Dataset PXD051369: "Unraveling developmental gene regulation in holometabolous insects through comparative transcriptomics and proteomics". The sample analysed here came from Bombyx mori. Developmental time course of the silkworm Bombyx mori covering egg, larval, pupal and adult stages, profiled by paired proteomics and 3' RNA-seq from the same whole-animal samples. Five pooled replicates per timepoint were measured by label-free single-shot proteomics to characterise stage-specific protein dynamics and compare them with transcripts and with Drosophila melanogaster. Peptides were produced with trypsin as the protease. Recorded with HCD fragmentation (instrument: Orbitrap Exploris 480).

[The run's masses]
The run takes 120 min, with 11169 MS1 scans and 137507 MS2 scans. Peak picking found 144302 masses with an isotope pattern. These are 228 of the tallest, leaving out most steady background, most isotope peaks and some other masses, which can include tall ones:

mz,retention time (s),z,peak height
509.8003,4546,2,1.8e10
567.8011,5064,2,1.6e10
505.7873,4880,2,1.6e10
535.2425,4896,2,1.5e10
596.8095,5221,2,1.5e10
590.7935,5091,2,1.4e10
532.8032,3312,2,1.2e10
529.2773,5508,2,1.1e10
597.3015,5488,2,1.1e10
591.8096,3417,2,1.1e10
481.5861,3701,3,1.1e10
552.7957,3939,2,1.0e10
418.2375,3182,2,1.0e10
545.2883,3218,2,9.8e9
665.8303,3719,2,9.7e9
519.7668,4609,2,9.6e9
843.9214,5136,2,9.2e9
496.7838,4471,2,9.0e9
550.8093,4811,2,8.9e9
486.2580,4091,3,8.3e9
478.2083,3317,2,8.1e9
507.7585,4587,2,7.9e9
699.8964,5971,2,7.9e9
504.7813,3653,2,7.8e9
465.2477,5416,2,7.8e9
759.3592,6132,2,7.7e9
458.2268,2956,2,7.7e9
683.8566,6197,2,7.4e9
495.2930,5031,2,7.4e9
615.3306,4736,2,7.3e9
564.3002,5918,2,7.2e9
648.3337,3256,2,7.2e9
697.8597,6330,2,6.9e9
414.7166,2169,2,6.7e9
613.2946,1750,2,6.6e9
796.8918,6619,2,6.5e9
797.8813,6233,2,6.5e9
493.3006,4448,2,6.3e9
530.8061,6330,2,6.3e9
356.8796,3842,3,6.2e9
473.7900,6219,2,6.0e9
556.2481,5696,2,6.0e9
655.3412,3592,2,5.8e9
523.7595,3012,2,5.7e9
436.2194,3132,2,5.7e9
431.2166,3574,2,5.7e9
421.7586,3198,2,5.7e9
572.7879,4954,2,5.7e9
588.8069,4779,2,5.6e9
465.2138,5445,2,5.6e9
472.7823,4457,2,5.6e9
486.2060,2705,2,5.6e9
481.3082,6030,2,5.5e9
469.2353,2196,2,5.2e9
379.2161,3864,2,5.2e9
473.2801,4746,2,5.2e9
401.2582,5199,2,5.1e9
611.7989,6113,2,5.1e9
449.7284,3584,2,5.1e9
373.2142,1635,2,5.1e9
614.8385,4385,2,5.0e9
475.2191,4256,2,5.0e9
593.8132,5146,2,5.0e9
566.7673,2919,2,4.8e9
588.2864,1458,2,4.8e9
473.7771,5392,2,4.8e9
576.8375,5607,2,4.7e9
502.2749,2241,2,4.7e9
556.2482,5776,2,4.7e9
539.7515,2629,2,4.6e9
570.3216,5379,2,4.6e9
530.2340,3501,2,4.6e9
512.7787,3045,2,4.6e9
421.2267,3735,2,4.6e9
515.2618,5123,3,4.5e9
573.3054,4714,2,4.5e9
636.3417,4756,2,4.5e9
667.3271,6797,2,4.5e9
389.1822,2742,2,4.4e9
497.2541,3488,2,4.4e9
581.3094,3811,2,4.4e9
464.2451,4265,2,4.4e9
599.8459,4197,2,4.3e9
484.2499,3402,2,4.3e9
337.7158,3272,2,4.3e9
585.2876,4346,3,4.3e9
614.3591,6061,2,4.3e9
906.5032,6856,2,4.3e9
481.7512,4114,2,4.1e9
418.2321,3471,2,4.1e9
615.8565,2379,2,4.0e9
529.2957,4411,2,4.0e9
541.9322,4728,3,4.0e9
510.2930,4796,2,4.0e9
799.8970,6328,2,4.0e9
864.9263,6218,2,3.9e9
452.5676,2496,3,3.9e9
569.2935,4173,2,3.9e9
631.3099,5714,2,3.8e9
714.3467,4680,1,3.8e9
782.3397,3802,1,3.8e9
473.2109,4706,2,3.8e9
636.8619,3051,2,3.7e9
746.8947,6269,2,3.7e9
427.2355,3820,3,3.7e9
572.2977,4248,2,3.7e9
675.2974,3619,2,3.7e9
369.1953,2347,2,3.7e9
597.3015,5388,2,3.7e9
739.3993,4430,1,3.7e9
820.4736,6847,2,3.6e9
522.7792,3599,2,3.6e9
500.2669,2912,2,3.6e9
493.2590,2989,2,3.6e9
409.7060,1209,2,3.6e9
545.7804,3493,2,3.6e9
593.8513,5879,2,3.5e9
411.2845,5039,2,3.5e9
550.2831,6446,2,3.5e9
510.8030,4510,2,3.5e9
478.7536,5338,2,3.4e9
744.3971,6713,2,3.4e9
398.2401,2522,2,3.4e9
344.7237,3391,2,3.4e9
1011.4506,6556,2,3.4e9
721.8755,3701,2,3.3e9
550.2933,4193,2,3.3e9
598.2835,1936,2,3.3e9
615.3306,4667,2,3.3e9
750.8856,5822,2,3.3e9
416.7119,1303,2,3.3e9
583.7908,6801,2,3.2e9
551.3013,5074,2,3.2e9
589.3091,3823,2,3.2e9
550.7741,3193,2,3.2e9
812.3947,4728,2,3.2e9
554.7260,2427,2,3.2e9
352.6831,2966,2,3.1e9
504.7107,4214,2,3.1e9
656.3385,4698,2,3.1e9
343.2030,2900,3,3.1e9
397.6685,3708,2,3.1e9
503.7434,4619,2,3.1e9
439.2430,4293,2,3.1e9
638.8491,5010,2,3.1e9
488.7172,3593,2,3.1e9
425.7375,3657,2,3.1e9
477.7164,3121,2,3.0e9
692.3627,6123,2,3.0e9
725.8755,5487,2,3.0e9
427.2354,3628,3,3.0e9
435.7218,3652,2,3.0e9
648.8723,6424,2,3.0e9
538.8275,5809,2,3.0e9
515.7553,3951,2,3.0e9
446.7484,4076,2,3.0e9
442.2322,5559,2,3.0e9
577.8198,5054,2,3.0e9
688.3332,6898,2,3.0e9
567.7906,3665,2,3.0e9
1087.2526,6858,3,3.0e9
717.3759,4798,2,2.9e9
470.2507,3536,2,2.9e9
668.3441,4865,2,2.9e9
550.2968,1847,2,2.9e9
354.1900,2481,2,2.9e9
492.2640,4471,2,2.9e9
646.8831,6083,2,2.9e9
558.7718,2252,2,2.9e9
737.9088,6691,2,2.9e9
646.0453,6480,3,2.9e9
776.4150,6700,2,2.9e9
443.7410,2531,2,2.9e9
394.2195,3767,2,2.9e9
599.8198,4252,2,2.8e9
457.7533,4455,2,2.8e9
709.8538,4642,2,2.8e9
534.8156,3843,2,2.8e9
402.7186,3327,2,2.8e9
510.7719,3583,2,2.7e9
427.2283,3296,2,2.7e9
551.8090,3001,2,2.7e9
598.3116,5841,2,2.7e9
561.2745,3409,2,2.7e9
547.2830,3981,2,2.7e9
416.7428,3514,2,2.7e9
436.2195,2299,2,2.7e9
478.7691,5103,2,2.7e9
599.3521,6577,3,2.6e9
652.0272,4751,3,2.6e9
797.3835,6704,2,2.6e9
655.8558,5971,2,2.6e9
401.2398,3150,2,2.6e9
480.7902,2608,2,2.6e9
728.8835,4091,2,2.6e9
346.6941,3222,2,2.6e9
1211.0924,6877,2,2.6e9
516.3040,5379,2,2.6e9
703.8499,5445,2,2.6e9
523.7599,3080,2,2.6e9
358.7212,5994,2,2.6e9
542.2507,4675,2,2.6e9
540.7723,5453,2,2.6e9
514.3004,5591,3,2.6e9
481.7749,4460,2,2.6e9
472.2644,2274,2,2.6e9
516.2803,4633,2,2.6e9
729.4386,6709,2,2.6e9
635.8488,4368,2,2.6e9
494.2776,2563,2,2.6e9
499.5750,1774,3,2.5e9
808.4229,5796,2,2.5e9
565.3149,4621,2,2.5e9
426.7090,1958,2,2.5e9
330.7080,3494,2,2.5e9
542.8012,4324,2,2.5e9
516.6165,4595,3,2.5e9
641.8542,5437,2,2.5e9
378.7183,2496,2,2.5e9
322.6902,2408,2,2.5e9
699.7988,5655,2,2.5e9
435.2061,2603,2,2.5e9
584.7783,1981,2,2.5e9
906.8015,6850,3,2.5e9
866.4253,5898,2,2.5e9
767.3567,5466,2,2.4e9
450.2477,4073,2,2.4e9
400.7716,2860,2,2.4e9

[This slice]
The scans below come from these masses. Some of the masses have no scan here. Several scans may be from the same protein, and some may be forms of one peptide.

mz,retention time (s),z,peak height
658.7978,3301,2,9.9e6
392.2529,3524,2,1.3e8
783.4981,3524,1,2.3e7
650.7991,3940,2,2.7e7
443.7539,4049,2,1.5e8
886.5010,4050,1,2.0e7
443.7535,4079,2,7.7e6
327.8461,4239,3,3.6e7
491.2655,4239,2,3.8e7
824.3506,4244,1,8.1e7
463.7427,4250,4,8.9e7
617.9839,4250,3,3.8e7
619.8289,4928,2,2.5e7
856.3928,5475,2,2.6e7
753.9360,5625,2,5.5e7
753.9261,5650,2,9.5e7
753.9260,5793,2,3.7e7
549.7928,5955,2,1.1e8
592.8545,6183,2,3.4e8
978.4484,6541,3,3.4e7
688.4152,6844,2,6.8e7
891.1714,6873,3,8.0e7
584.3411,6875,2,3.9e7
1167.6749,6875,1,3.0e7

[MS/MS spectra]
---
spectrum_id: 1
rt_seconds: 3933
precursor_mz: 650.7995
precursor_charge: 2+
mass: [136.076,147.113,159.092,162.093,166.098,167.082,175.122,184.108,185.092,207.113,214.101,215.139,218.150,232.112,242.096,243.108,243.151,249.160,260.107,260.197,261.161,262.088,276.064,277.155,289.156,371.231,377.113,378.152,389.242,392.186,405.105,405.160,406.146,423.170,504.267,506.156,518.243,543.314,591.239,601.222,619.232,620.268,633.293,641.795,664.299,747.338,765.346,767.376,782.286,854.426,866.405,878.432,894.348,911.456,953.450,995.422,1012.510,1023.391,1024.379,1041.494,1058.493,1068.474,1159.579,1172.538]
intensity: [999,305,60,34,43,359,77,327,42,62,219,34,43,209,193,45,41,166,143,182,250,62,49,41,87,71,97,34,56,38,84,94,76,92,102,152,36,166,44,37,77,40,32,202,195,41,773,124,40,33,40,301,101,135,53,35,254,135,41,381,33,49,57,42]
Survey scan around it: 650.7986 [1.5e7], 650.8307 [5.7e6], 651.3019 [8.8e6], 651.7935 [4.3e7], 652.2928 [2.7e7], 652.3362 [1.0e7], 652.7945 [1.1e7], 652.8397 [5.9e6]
Peak annotations:
y1 +K	147.11
y2 +L	260.20
y3 +E	389.24
y4 +D	504.27
y5 +C[Carbamidomethyl]	664.30
y6 +T	765.35
y7 +I	878.43
y8 +Y	1041.49
y9 +M	1172.54
b2 +QM	260.11
b3 +Y	423.17
y3-H2O	371.23
y6-H2O	747.34
b2-H2O	242.10
b3-H2O	405.16
b3-NH3	406.15
b4-H2O	518.24
b7-H2O	894.35
b8-H2O	1023.39
b8-NH3	1024.38
a2	232.11
precursor-H2O^2+	641.80
int. IT	215.14
int. YI-CO	249.16
int. TC[Carbamidomethyl]	262.09
int. C[Carbamidomethyl]D	276.06
int. YI	277.16
int. TC[Carbamidomethyl]D	377.11
int. TC[Carbamidomethyl]DE	506.16
imm(Y)	136.08
Proposed sequence: QMYITC[Carbamidomethyl]DELK
Probability correct: 99%
From: Uncharacterized protein (A0A8R2AKT2)

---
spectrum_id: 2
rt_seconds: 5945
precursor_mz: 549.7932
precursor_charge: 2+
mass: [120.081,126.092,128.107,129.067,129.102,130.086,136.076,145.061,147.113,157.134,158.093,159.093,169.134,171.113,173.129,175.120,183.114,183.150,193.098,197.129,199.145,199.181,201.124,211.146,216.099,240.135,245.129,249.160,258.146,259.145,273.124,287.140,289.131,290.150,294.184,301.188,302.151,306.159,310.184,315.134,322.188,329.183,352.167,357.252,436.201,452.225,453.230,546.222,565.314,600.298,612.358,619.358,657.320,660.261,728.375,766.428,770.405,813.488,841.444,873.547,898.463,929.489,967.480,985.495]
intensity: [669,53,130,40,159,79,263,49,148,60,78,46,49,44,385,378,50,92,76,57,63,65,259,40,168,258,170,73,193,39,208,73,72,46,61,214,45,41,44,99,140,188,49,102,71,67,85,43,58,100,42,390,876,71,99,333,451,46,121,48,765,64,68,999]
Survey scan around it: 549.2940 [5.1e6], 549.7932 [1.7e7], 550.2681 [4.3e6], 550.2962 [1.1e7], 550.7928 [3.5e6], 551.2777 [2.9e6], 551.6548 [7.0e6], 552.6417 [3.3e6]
Peak annotations:
y1 +R	175.12
y2 +M	306.16
y3 +F	453.23
y4 +F	600.30
y5 +G	657.32
y6 +I	770.41
y7 +A	841.44
y8 +G	898.46
y9 +S	985.50
b2 +IS	201.12
b3 +G	258.15
b4 +A	329.18
y1-NH3	158.09
y2-NH3	289.13
y3-NH3	436.20
y9-H2O	967.48
b2-H2O	183.11
b3-H2O	240.14
a2	173.13
a4	301.19
int. GA	129.07
int. SG	145.06
int. IG	171.11
int. SGA	216.10
int. GFF	352.17
imm(F)	120.08
Proposed sequence: ISGAIGFFMR
Probability correct: 99%
From: Uncharacterized protein (A0A8R2AKT2)

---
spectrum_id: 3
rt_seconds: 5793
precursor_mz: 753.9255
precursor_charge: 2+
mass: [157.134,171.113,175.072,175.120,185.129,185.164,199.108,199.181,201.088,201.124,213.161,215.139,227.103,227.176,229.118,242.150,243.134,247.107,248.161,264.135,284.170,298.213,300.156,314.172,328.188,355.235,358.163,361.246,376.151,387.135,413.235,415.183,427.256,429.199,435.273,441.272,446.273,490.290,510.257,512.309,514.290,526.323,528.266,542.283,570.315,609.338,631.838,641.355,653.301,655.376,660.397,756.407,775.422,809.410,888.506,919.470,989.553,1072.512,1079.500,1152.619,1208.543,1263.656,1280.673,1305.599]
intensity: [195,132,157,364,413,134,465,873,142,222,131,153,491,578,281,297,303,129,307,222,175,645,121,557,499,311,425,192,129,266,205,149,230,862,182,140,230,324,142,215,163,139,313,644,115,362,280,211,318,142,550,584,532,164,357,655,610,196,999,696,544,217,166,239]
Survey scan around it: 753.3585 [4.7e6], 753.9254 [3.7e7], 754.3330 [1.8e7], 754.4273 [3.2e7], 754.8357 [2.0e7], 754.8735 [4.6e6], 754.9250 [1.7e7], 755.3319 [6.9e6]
Peak annotations:
y2 +TK	248.16
y3 +I	361.25
y4 +E	490.29
y6 +GI	660.40
y7 +N[Deamidated]	775.42
y8 +L	888.51
y9 +T	989.55
y10 +Y	1152.62
y11 +Q	1280.67
b2 +IL	227.18
b3 +Q	355.24
y11-NH3	1263.66
y11-H2O^2+	631.84
a2	199.18
int. GIE	300.16
int. N[Deamidated]GIE	415.18
Proposed sequence: ILQYTLN[Deamidated]GIEITK
Probability correct: 99%
From: Uncharacterized protein (A0A8R2AKT2)

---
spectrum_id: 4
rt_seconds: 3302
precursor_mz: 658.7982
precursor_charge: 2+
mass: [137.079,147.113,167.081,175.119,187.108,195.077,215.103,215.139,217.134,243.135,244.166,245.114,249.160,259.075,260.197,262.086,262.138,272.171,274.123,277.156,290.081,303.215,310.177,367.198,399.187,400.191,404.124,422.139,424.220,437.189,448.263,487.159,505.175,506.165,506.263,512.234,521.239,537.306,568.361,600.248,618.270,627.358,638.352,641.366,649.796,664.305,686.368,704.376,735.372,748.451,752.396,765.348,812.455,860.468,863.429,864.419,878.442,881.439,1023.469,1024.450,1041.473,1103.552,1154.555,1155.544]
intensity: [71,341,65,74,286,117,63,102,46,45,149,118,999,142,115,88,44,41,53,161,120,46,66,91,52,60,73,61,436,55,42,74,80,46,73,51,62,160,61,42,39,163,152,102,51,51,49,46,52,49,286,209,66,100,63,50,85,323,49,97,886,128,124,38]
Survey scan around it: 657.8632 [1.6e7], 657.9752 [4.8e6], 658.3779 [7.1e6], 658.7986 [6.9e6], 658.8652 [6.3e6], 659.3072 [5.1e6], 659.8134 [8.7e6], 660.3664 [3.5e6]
Compared with scan 1, this peptide measures about 16.00 Da heavier. Recurring here: scan 1's y1, y2, y5, y6, y7 and y8.
Peak annotations:
y1 +K	147.11
y2 +L	260.20
y5 +C[Carbamidomethyl]DE	664.31
y6 +T	765.35
y7 +I	878.44
y8 +Y	1041.47
y8^2+	521.24
y8-H2O	1023.47
y8-NH3	1024.45
b2-NH3	259.08
b3-NH3	422.14
precursor-H2O^2+	649.80
Proposed sequence: QM[Oxidation]YITC[Carbamidomethyl]DELK
Probability correct: 99%
From: Uncharacterized protein (A0A8R2AKT2)

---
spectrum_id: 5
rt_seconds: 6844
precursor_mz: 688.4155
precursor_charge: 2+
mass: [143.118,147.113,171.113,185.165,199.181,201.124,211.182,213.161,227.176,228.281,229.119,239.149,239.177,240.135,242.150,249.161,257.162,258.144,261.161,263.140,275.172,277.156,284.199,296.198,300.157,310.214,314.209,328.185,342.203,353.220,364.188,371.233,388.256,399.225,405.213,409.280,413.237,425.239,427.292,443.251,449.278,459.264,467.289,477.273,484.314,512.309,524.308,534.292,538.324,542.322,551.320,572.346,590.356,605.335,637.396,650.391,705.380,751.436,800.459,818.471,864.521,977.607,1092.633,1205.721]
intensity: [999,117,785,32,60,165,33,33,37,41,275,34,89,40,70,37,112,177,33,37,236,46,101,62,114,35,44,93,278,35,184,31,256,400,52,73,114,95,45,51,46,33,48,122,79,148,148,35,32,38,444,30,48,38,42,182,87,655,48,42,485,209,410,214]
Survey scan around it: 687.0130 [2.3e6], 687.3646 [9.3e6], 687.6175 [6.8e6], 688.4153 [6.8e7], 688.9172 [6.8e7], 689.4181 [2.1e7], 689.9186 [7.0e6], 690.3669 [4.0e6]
Peak annotations:
y1 +K	147.11
y2 +Q	275.17
y3 +L	388.26
y4 +Y	551.32
y5 +V	650.39
y6 +T	751.44
y7 +I	864.52
y8 +L	977.61
y9 +D	1092.63
y10 +I	1205.72
b2 +AV	171.11
b3 +I	284.20
b4 +D	399.23
b5 +L	512.31
y2-H2O	257.16
y2-NH3	258.14
y3-NH3	371.23
y4-NH3	534.29
a2	143.12
a5	484.31
int. VI-CO	185.17
int. LI-CO	199.18
int. TV	201.12
int. VI	213.16
int. LI	227.18
int. ID	229.12
int. LQ	242.15
int. YL-CO	249.16
int. VY	263.14
int. YL	277.16
int. ITV-H2O	296.20
int. ITV	314.21
int. VID	328.19
int. IDL	342.20
int. TVY	364.19
int. YLQ	405.21
int. LITV	427.29
int. DLIT	443.25
int. ITVY	477.27
Proposed sequence: AVIDLITVYLQK
Probability correct: 99%
From: Uncharacterized protein (A0A8R2AKT2)

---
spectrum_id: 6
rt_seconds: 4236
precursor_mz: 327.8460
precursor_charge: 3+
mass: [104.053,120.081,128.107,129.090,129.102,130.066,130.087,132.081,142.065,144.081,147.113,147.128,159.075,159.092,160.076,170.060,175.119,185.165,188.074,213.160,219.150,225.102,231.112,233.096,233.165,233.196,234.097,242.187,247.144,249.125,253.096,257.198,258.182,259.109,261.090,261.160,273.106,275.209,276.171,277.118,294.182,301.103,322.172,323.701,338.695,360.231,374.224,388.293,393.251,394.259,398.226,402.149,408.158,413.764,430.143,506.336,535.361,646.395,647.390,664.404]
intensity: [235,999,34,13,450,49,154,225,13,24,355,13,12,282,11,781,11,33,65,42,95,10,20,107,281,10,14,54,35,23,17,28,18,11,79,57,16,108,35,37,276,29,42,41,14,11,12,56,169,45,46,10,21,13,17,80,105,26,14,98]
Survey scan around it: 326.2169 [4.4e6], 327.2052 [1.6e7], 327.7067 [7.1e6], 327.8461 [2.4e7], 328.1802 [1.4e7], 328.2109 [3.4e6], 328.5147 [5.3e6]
Peak annotations:
y1 +K	147.11
y2 +K	275.21
y3 +L	388.29
y4 +F	535.36
y5 +E	664.40
y6^2+ +M	398.23
y1-H2O	129.10
y1-NH3	130.09
y2-H2O	257.20
y2-NH3	258.18
y5-H2O	646.40
y5-H2O^2+	323.70
precursor-NH3^3+	322.17
int. ME-CO	233.10
int. FL-CO	233.17
int. LK	242.19
int. EF-CO	249.13
int. EF-H2O	259.11
int. ME	261.09
int. FL	261.16
int. EF	277.12
int. MEF	408.16
imm(M)	104.05
imm(F)	120.08
imm(W)	159.09
Proposed sequence: WMEFLKK
Probability correct: 99%
From: Uncharacterized protein (A0A8R2AKT2)

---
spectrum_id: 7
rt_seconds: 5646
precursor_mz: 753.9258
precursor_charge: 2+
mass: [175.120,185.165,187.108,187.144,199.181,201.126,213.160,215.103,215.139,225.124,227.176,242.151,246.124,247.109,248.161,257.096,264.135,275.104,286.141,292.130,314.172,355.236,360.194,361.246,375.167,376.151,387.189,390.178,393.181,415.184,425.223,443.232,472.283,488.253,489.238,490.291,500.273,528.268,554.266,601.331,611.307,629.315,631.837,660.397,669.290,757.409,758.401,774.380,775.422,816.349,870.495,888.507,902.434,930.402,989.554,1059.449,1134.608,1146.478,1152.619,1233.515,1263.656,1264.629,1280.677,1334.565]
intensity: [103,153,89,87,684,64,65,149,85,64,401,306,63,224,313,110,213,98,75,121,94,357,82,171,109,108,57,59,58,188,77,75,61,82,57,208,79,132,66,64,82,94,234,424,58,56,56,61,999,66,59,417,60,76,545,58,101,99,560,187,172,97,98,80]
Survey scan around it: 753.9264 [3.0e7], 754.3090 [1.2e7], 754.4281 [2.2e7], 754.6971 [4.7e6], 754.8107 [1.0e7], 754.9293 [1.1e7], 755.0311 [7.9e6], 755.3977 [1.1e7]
The same precursor as scan 3, but 2 min earlier. Recurring here: that scan's y3, y4, y6, y7, y8, y9, y10 and y11.
Peak annotations:
y2 +TK	248.16
y3 +I	361.25
y4 +E	490.29
y6 +GI	660.40
y7 +N[Deamidated]	775.42
y8 +L	888.51
y9 +T	989.55
y10 +Y	1152.62
y11 +Q	1280.68
b2 +IL	227.18
b3 +Q	355.24
y4-H2O	472.28
y7-H2O	757.41
y7-NH3	758.40
y8-H2O	870.50
y10-H2O	1134.61
y11-NH3	1263.66
y11-H2O^2+	631.84
b5-H2O	601.33
a2	199.18
int. TL-CO	187.14
int. TL	215.14
int. LQ	242.15
int. QY-CO	264.14
int. LN[Deamidated]G	286.14
int. QY	292.13
int. QYT-H2O	375.17
int. TLN[Deamidated]G	387.19
int. QYT	393.18
int. N[Deamidated]GIE	415.18
Proposed sequence: ILQYTLN[Deamidated]GIEITK
Probability correct: 99%
From: Uncharacterized protein (A0A8R2AKT2)

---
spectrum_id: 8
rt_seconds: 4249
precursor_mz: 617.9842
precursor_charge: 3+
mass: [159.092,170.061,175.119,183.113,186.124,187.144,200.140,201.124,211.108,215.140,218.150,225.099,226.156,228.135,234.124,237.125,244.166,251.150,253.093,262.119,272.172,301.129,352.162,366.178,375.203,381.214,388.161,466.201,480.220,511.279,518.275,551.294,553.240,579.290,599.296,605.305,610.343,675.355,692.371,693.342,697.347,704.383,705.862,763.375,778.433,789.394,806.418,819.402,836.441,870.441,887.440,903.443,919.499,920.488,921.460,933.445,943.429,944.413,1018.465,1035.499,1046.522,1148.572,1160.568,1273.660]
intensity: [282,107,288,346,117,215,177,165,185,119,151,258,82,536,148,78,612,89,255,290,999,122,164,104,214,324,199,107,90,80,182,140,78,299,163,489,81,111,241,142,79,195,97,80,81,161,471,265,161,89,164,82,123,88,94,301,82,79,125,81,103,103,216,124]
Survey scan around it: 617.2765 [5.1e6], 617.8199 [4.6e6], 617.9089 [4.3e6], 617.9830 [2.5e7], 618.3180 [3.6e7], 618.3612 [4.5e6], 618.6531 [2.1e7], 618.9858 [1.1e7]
Peak annotations:
y2 +AK	218.15
y3 +Y	381.21
y4 +H	518.28
y5 +S	605.31
y7 +DV	819.40
y8 +N	933.45
y9 +I	1046.52
y10 +N	1160.57
y11 +L	1273.66
y12^2+ +H	705.86
y13^2+ +D	763.38
b2 +LN	228.14
b5 +VDH	579.29
b6 +L	692.37
b7 +N	806.42
b8 +I	919.50
b10 +ND	1148.57
y2-NH3	201.12
y12-NH3^2+	697.35
b2-NH3	211.11
b7-NH3	789.39
a2	200.14
a5	551.29
int. SH	225.10
int. HL	251.15
int. DH	253.09
int. HY	301.13
int. VDH	352.16
int. DHL	366.18
int. SHY	388.16
int. DHLN	480.22
Proposed sequence: LNVDHLNINDVSHYAK
Probability correct: 99%
From: Uncharacterized protein (A0A8R2AKT2)

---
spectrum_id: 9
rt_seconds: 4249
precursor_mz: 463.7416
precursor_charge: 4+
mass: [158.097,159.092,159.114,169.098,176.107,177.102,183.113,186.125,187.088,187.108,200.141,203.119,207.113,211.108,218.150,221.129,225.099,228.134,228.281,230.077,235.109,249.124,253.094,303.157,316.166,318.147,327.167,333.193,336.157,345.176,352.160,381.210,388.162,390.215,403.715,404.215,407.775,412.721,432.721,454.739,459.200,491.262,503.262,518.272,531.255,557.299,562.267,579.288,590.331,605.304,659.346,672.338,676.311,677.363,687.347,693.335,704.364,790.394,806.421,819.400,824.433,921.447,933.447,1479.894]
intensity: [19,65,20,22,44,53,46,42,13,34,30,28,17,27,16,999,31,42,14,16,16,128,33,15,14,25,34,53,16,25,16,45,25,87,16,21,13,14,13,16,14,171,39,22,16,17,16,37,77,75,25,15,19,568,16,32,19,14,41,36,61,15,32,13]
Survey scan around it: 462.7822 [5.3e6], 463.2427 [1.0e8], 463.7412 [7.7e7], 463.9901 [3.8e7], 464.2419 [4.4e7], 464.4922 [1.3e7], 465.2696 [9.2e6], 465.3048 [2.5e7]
The same neutral mass as scan 8, at another charge and at about the same time. Shared peaks include that scan's b5, b7, y2, y3, y4, y5, y7 and y8.
Peak annotations:
y2 +AK	218.15
y3 +Y	381.21
y4 +H	518.27
y5 +S	605.30
y5^2+	303.16
y6 +V	704.36
y7 +D	819.40
y8 +N	933.45
b2 +LN	228.13
b5 +VDH	579.29
b7 +LN	806.42
b7^2+	403.72
y6-NH3	687.35
b2-NH3	211.11
b5-NH3	562.27
a2	200.14
Proposed sequence: LNVDHLNINDVSHYAK
Probability correct: 90%
From: Uncharacterized protein (A0A8R2AKT2)
Likely co-fragmented peptide: TFSVTGWK, 2+, precursor 463.24. Ions: b2 249.12, y2 333.19, b3 336.16, y3 390.22, y4 491.26, y5 590.33, y6 677.36, y7 824.43

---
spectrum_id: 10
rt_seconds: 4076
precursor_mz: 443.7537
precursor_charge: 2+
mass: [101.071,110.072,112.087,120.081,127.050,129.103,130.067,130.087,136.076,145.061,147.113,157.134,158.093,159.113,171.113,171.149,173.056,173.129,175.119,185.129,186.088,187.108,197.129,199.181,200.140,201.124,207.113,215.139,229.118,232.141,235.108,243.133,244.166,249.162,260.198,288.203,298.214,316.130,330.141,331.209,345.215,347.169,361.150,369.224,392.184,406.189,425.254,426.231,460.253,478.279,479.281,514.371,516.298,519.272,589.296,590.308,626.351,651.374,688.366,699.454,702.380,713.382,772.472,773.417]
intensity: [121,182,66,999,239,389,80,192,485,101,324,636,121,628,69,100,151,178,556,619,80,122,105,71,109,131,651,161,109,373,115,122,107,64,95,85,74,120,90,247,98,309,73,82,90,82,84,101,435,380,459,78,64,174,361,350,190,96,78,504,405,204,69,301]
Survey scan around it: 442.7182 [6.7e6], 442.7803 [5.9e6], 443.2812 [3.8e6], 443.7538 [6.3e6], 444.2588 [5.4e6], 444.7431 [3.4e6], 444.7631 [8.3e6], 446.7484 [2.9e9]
Peak annotations:
y1 +R	175.12
y2 +G	232.14
y3 +N[Deamidated]	347.17
y4 +I	460.25
y5 +E	589.30
y6 +L	702.38
y7 +A	773.42
b2 +LA	185.13
b3 +L	298.21
y1-NH3	158.09
y3-NH3	330.14
a2	157.13
imm(R-NH3)	112.09
Proposed sequence: LALEIN[Deamidated]GR
Probability correct: 99%
From: Uncharacterized protein (A0A8R2AKT2)

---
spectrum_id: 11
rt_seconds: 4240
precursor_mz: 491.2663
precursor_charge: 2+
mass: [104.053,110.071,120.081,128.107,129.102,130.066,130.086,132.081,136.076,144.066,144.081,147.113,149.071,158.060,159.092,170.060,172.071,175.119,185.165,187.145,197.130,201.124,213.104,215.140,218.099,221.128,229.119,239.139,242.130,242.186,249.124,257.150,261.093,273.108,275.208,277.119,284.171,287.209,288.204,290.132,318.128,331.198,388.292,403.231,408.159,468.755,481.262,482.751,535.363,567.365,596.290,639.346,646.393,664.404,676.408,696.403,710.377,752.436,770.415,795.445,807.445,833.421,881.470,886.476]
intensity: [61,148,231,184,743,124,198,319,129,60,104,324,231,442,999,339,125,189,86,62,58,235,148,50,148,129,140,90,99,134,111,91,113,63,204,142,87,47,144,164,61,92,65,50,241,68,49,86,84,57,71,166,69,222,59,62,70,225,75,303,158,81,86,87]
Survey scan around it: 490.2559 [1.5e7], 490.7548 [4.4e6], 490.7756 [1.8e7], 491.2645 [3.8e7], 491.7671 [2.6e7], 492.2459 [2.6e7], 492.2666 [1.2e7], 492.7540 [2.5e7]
The same neutral mass as scan 6, at another charge and at about the same time. Shared peaks include scan 6's y1, y2, y3, y4 and y5.
Peak annotations:
y1 +K	147.11
y2 +K	275.21
y3 +L	388.29
y4 +F	535.36
y5 +E	664.40
y6 +M	795.45
b2 +WM	318.13
y1-H2O	129.10
y1-NH3	130.09
y5-H2O	646.39
a2	290.13
precursor-NH3^2+	482.75
int. MEF	408.16
imm(M)	104.05
imm(F)	120.08
imm(W)	159.09
Proposed sequence: WMEFLKK
Probability correct: 99%
From: Uncharacterized protein (A0A8R2AKT2)

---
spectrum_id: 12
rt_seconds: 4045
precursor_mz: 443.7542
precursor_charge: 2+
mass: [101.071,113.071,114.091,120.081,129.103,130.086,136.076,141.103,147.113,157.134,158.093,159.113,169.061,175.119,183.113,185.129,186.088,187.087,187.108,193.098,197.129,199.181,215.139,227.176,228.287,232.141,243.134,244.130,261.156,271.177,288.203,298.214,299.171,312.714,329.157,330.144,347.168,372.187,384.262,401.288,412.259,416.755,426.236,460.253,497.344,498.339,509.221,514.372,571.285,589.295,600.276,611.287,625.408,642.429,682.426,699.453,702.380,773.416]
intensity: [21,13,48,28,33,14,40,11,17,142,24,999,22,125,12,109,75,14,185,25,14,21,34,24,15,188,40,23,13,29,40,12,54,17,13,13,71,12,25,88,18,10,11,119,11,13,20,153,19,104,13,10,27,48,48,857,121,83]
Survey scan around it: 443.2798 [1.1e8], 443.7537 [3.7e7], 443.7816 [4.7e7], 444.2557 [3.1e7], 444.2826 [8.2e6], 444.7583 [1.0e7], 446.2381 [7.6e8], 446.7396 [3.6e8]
The same precursor as scan 10. Shared peaks include that scan's b3, y1, y2, y3, y4, y5, y6 and y7.
Peak annotations:
y1 +R	175.12
y2 +G	232.14
y3 +N[Deamidated]	347.17
y4 +I	460.25
y5 +E	589.30
y6 +L	702.38
y7 +A	773.42
b2 +LA	185.13
b3 +L	298.21
y1-NH3	158.09
y3-H2O	329.16
y3-NH3	330.14
y5-H2O	571.29
a2	157.13
Proposed sequence: LALEIN[Deamidated]GR
Probability correct: 99%
From: Uncharacterized protein (A0A8R2AKT2)

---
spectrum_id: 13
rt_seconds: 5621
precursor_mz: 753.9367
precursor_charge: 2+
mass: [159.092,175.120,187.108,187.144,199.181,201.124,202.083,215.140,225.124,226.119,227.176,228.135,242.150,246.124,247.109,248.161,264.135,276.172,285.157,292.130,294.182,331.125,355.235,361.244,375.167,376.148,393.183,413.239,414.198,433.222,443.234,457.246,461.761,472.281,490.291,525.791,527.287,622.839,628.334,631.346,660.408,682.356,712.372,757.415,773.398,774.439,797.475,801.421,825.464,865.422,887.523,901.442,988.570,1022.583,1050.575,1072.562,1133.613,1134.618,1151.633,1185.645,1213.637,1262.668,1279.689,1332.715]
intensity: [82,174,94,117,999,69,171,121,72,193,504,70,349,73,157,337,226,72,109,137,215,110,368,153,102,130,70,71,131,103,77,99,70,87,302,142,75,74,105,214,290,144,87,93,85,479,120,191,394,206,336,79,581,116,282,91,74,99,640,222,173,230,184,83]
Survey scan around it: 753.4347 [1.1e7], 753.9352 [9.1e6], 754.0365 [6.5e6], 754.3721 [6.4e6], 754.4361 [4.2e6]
Peak annotations:
y2 +TK	248.16
y3 +I	361.24
y4 +E	490.29
y7 +NGI	774.44
y8 +L	887.52
y9 +T	988.57
y10 +Y	1151.63
y11 +Q	1279.69
b2 +IL	227.18
b3 +Q	355.24
y4-H2O	472.28
y7-NH3	757.42
y11-NH3	1262.67
y11-H2O^2+	631.35
a2	199.18
int. TL-CO	187.14
int. TL	215.14
int. LN	228.14
int. LQ	242.15
int. QY-CO	264.14
int. LNG	285.16
int. QY	292.13
int. GIEI	413.24
int. NGIE	414.20
Proposed sequence: ILQYTLNGIEITK with an M+1 precursor
Probability correct: 99%
From: Uncharacterized protein (A0A8R2AKT2)

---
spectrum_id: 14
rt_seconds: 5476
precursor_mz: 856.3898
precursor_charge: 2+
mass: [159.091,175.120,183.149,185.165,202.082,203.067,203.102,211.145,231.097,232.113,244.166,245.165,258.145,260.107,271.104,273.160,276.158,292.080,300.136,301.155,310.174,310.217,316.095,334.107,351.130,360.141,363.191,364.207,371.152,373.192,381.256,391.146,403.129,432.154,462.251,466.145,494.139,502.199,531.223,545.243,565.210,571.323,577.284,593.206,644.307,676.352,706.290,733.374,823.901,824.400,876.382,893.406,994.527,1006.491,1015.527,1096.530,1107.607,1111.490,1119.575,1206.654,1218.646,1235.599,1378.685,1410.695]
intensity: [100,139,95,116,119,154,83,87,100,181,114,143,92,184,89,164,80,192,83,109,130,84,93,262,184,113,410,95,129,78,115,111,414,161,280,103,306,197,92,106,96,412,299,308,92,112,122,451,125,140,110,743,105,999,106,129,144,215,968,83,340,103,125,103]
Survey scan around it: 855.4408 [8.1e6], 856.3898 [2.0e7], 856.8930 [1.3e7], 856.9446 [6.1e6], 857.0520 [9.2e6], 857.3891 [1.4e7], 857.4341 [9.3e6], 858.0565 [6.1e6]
Peak annotations:
y2 +EK	276.16
y3 +S	363.19
y4 +V	462.25
y5 +D	577.28
y6 +V	676.35
y7 +G	733.37
y8 +C[Carbamidomethyl]	893.41
y9 +L	1006.49
y10 +I	1119.58
y11 +V	1218.65
y12 +C[Carbamidomethyl]	1378.69
b2 +SD	203.07
b3 +M	334.11
b4 +C[Carbamidomethyl]	494.14
b5 +V	593.21
b6 +I	706.29
y2-H2O	258.15
y8-NH3	876.38
b3-H2O	316.10
a4	466.15
a5	565.21
int. C[Carbamidomethyl]V-CO	232.11
int. C[Carbamidomethyl]V	260.11
int. MC[Carbamidomethyl]	292.08
int. C[Carbamidomethyl]VI	373.19
int. MC[Carbamidomethyl]V	391.15
int. C[Carbamidomethyl]GVD	432.15
Proposed sequence: SDMC[Carbamidomethyl]VILC[Carbamidomethyl]GVDVSEK
Probability correct: 99%
From: Uncharacterized protein (A0A8R2AKT2)

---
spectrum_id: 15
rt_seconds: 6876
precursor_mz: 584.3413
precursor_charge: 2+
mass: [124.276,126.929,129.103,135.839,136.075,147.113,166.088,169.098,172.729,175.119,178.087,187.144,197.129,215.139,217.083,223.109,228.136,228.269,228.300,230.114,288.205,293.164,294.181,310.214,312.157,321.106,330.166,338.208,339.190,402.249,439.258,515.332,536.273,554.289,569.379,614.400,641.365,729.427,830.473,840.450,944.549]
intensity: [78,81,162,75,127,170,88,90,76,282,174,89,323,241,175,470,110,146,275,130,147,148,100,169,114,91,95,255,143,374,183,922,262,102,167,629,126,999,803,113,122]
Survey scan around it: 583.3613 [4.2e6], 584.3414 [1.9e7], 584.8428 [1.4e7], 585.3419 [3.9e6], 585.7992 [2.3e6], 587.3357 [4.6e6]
Peak annotations:
y1 +R	175.12
y2 +L	288.21
y3 +N	402.25
y4 +L	515.33
y5 +V	614.40
y6 +D	729.43
y7 +T	830.47
b3 +[Gln->pyro-Glu]-QLL	338.21
b4 +T	439.26
b5 +D	554.29
b5-H2O	536.27
a2	197.13
a3	310.21
int. LT-CO	187.14
int. LT	215.14
int. TD	217.08
int. LN	228.14
int. LTD-H2O	312.16
int. LTD	330.17
Proposed sequence: [Gln->pyro-Glu]-QLLTDVLNLR
Probability correct: 99%
From: Uncharacterized protein (A0A8R2AKT2)

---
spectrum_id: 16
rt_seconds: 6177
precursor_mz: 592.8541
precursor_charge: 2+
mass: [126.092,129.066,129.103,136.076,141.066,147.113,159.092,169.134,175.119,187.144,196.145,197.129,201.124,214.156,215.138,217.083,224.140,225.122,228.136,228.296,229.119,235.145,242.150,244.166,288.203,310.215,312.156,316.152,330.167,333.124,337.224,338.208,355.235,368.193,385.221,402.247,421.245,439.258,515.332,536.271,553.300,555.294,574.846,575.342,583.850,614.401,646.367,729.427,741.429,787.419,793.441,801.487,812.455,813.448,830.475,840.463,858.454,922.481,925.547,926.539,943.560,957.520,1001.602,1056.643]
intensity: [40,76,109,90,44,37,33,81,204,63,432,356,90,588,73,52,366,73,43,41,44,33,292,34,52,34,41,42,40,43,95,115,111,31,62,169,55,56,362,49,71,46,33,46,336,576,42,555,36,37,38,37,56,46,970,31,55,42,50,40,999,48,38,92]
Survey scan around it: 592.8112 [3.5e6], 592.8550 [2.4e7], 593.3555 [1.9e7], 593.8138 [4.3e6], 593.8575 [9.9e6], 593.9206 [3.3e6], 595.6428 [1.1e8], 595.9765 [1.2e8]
Relative to scan 15, the neutral mass is about 17.03 Da heavier. Recurring here: that scan's y1, y2, y3, y4, y5, y6 and y7. Moved by the same mass: that scan's b3 to 355.24.
Peak annotations:
y1 +R	175.12
y2 +L	288.20
y3 +N	402.25
y4 +L	515.33
y5 +V	614.40
y6 +D	729.43
y7 +T	830.48
y8 +L	943.56
y9 +L	1056.64
b2 +QL	242.15
b3 +L	355.24
y3-NH3	385.22
y7-NH3	813.45
y8-H2O	925.55
y8-NH3	926.54
b2-H2O	224.14
b2-NH3	225.12
b3-H2O	337.22
b3-NH3	338.21
b4-NH3	439.26
b5-H2O	553.30
a2	214.16
precursor-H2O^2+	583.85
int. LT-CO	187.14
int. LT-H2O	197.13
int. LT	215.14
int. TD	217.08
int. LN	228.14
int. LTD-H2O	312.16
int. TDV	316.15
int. LTD	330.17
Proposed sequence: QLLTDVLNLR
Probability correct: 99%
From: Uncharacterized protein (A0A8R2AKT2)

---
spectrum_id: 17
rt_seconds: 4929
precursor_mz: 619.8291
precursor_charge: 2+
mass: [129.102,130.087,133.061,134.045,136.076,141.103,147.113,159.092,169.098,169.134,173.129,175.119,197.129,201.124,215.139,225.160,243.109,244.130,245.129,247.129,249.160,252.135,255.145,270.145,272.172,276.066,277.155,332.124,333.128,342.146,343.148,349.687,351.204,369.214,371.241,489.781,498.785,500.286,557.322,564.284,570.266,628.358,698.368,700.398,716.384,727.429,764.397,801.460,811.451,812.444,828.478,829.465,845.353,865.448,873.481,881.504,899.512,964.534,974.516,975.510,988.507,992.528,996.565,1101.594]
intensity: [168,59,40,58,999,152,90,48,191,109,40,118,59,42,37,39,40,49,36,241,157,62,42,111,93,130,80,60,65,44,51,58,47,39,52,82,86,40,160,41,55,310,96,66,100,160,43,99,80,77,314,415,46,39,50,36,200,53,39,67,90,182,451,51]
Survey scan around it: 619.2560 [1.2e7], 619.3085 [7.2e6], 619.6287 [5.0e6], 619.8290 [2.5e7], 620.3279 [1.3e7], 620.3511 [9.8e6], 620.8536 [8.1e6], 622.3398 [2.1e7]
Peak annotations:
y1 +D	134.05
y2 +L	247.13
b6	716.38
b7 +L	829.47
b8 +Y	992.53
b2-NH3	225.16
b6-H2O	698.37
b6-H2O^2+	349.69
b7-H2O	811.45
b7-NH3	812.44
b8-H2O	974.52
b8-NH3	975.51
a8	964.53
imm(Y)	136.08
Proposed sequence: KLNQMTLYLD
Probability correct: 90%
From: Uncharacterized protein (A0A8R2AKT2)

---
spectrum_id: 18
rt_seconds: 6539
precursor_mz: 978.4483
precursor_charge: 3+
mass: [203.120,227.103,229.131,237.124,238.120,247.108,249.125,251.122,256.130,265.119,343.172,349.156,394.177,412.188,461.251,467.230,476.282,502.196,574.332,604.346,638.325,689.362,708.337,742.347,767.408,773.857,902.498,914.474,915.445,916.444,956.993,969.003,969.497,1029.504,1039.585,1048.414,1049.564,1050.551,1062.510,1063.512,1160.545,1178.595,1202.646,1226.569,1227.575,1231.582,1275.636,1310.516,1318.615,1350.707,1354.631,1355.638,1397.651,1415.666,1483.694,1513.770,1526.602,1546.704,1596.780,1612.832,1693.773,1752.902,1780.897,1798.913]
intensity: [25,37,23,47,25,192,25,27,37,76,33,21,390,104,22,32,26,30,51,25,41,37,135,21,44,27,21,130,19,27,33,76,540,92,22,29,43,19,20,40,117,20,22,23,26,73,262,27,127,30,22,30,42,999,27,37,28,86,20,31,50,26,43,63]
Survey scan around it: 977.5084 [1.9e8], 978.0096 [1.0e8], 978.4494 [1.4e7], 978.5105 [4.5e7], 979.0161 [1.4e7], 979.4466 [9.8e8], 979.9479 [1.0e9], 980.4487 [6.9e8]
Peak annotations:
y4	461.25
y5 +I	574.33
y6 +D	689.36
y10	1178.60
y11 +P	1275.64
y11^2+	638.33
b9	1048.41
b11 +FD	1310.52
b13-H2O	1526.60
Proposed sequence: FNHC[Carbamidomethyl]TSATEFDFSIPEFNVDIGQTR with an M+1 precursor
Probability correct: 90%
From: Uncharacterized protein (A0A8R2AKT2)

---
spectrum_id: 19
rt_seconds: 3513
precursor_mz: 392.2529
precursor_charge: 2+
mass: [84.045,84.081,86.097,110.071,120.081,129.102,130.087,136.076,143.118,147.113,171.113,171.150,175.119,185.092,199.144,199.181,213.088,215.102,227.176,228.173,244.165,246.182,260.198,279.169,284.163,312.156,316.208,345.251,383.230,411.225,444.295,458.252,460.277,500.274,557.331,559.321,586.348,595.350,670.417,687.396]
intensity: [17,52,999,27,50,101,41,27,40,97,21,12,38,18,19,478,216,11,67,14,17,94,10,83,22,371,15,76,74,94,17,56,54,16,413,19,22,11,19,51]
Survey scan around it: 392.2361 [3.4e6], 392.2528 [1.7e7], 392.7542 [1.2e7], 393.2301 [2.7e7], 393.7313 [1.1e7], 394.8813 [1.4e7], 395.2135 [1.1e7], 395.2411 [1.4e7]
Peak annotations:
y1 +K	147.11
y2 +V	246.18
y3 +V	345.25
y4 +D	460.28
y5 +P	557.33
y5^2+	279.17
y6 +I	670.42
b2 +II	227.18
y1-H2O	129.10
y1-NH3	130.09
y2-H2O	228.17
a2	199.18
int. VV-CO	171.15
int. PD-CO	185.09
int. VV	199.14
int. PD	213.09
int. DV	215.10
int. PDV	312.16
int. PDVV	411.23
imm(K-NH3)	84.08
imm(L/I)	86.10
Proposed sequence: IIPDVVK
Probability correct: 99%
From: Uncharacterized protein (A0A8R2AKT2)

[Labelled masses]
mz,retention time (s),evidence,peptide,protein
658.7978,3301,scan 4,QM[Oxidation]YITC[Carbamidomethyl]DELK,Uncharacterized protein (A0A8R2AKT2)
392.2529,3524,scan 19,IIPDVVK,Uncharacterized protein (A0A8R2AKT2)
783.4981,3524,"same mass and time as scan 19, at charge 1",IIPDVVK,Uncharacterized protein (A0A8R2AKT2)
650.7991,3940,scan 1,QMYITC[Carbamidomethyl]DELK,Uncharacterized protein (A0A8R2AKT2)
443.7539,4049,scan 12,LALEIN[Deamidated]GR,Uncharacterized protein (A0A8R2AKT2)
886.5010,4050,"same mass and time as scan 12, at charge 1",LALEIN[Deamidated]GR,Uncharacterized protein (A0A8R2AKT2)
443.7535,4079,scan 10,LALEIN[Deamidated]GR,Uncharacterized protein (A0A8R2AKT2)
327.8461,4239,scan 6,WMEFLKK,Uncharacterized protein (A0A8R2AKT2)
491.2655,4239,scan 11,WMEFLKK,Uncharacterized protein (A0A8R2AKT2)
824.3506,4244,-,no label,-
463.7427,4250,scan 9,LNVDHLNINDVSHYAK,Uncharacterized protein (A0A8R2AKT2)
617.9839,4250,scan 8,LNVDHLNINDVSHYAK,Uncharacterized protein (A0A8R2AKT2)
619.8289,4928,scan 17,KLNQMTLYLD,Uncharacterized protein (A0A8R2AKT2)
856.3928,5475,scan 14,SDMC[Carbamidomethyl]VILC[Carbamidomethyl]GVDVSEK,Uncharacterized protein (A0A8R2AKT2)
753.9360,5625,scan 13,ILQYTLNGIEITK with an M+1 precursor,Uncharacterized protein (A0A8R2AKT2)
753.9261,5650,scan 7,ILQYTLN[Deamidated]GIEITK,Uncharacterized protein (A0A8R2AKT2)
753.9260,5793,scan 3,ILQYTLN[Deamidated]GIEITK,Uncharacterized protein (A0A8R2AKT2)
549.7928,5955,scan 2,ISGAIGFFMR,Uncharacterized protein (A0A8R2AKT2)
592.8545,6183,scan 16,QLLTDVLNLR,Uncharacterized protein (A0A8R2AKT2)
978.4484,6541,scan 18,FNHC[Carbamidomethyl]TSATEFDFSIPEFNVDIGQTR with an M+1 precursor,Uncharacterized protein (A0A8R2AKT2)
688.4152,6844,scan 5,AVIDLITVYLQK,Uncharacterized protein (A0A8R2AKT2)
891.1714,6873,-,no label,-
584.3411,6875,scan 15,[Gln->pyro-Glu]-QLLTDVLNLR,Uncharacterized protein (A0A8R2AKT2)
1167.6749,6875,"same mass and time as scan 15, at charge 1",[Gln->pyro-Glu]-QLLTDVLNLR,Uncharacterized protein (A0A8R2AKT2)

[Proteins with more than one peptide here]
- Scans 1, 2, 3, 4, 5, 6, 7, 8, 9, 10, 11, 12, 13, 14, 15, 16, 17, 18 and 19: 12 peptides of Uncharacterized protein (A0A8R2AKT2). These scans cover residues 7-23, 49-64, 69-93, 103-110, 118-127, 130-161, 170-194 and 203-212 of its 212 residues.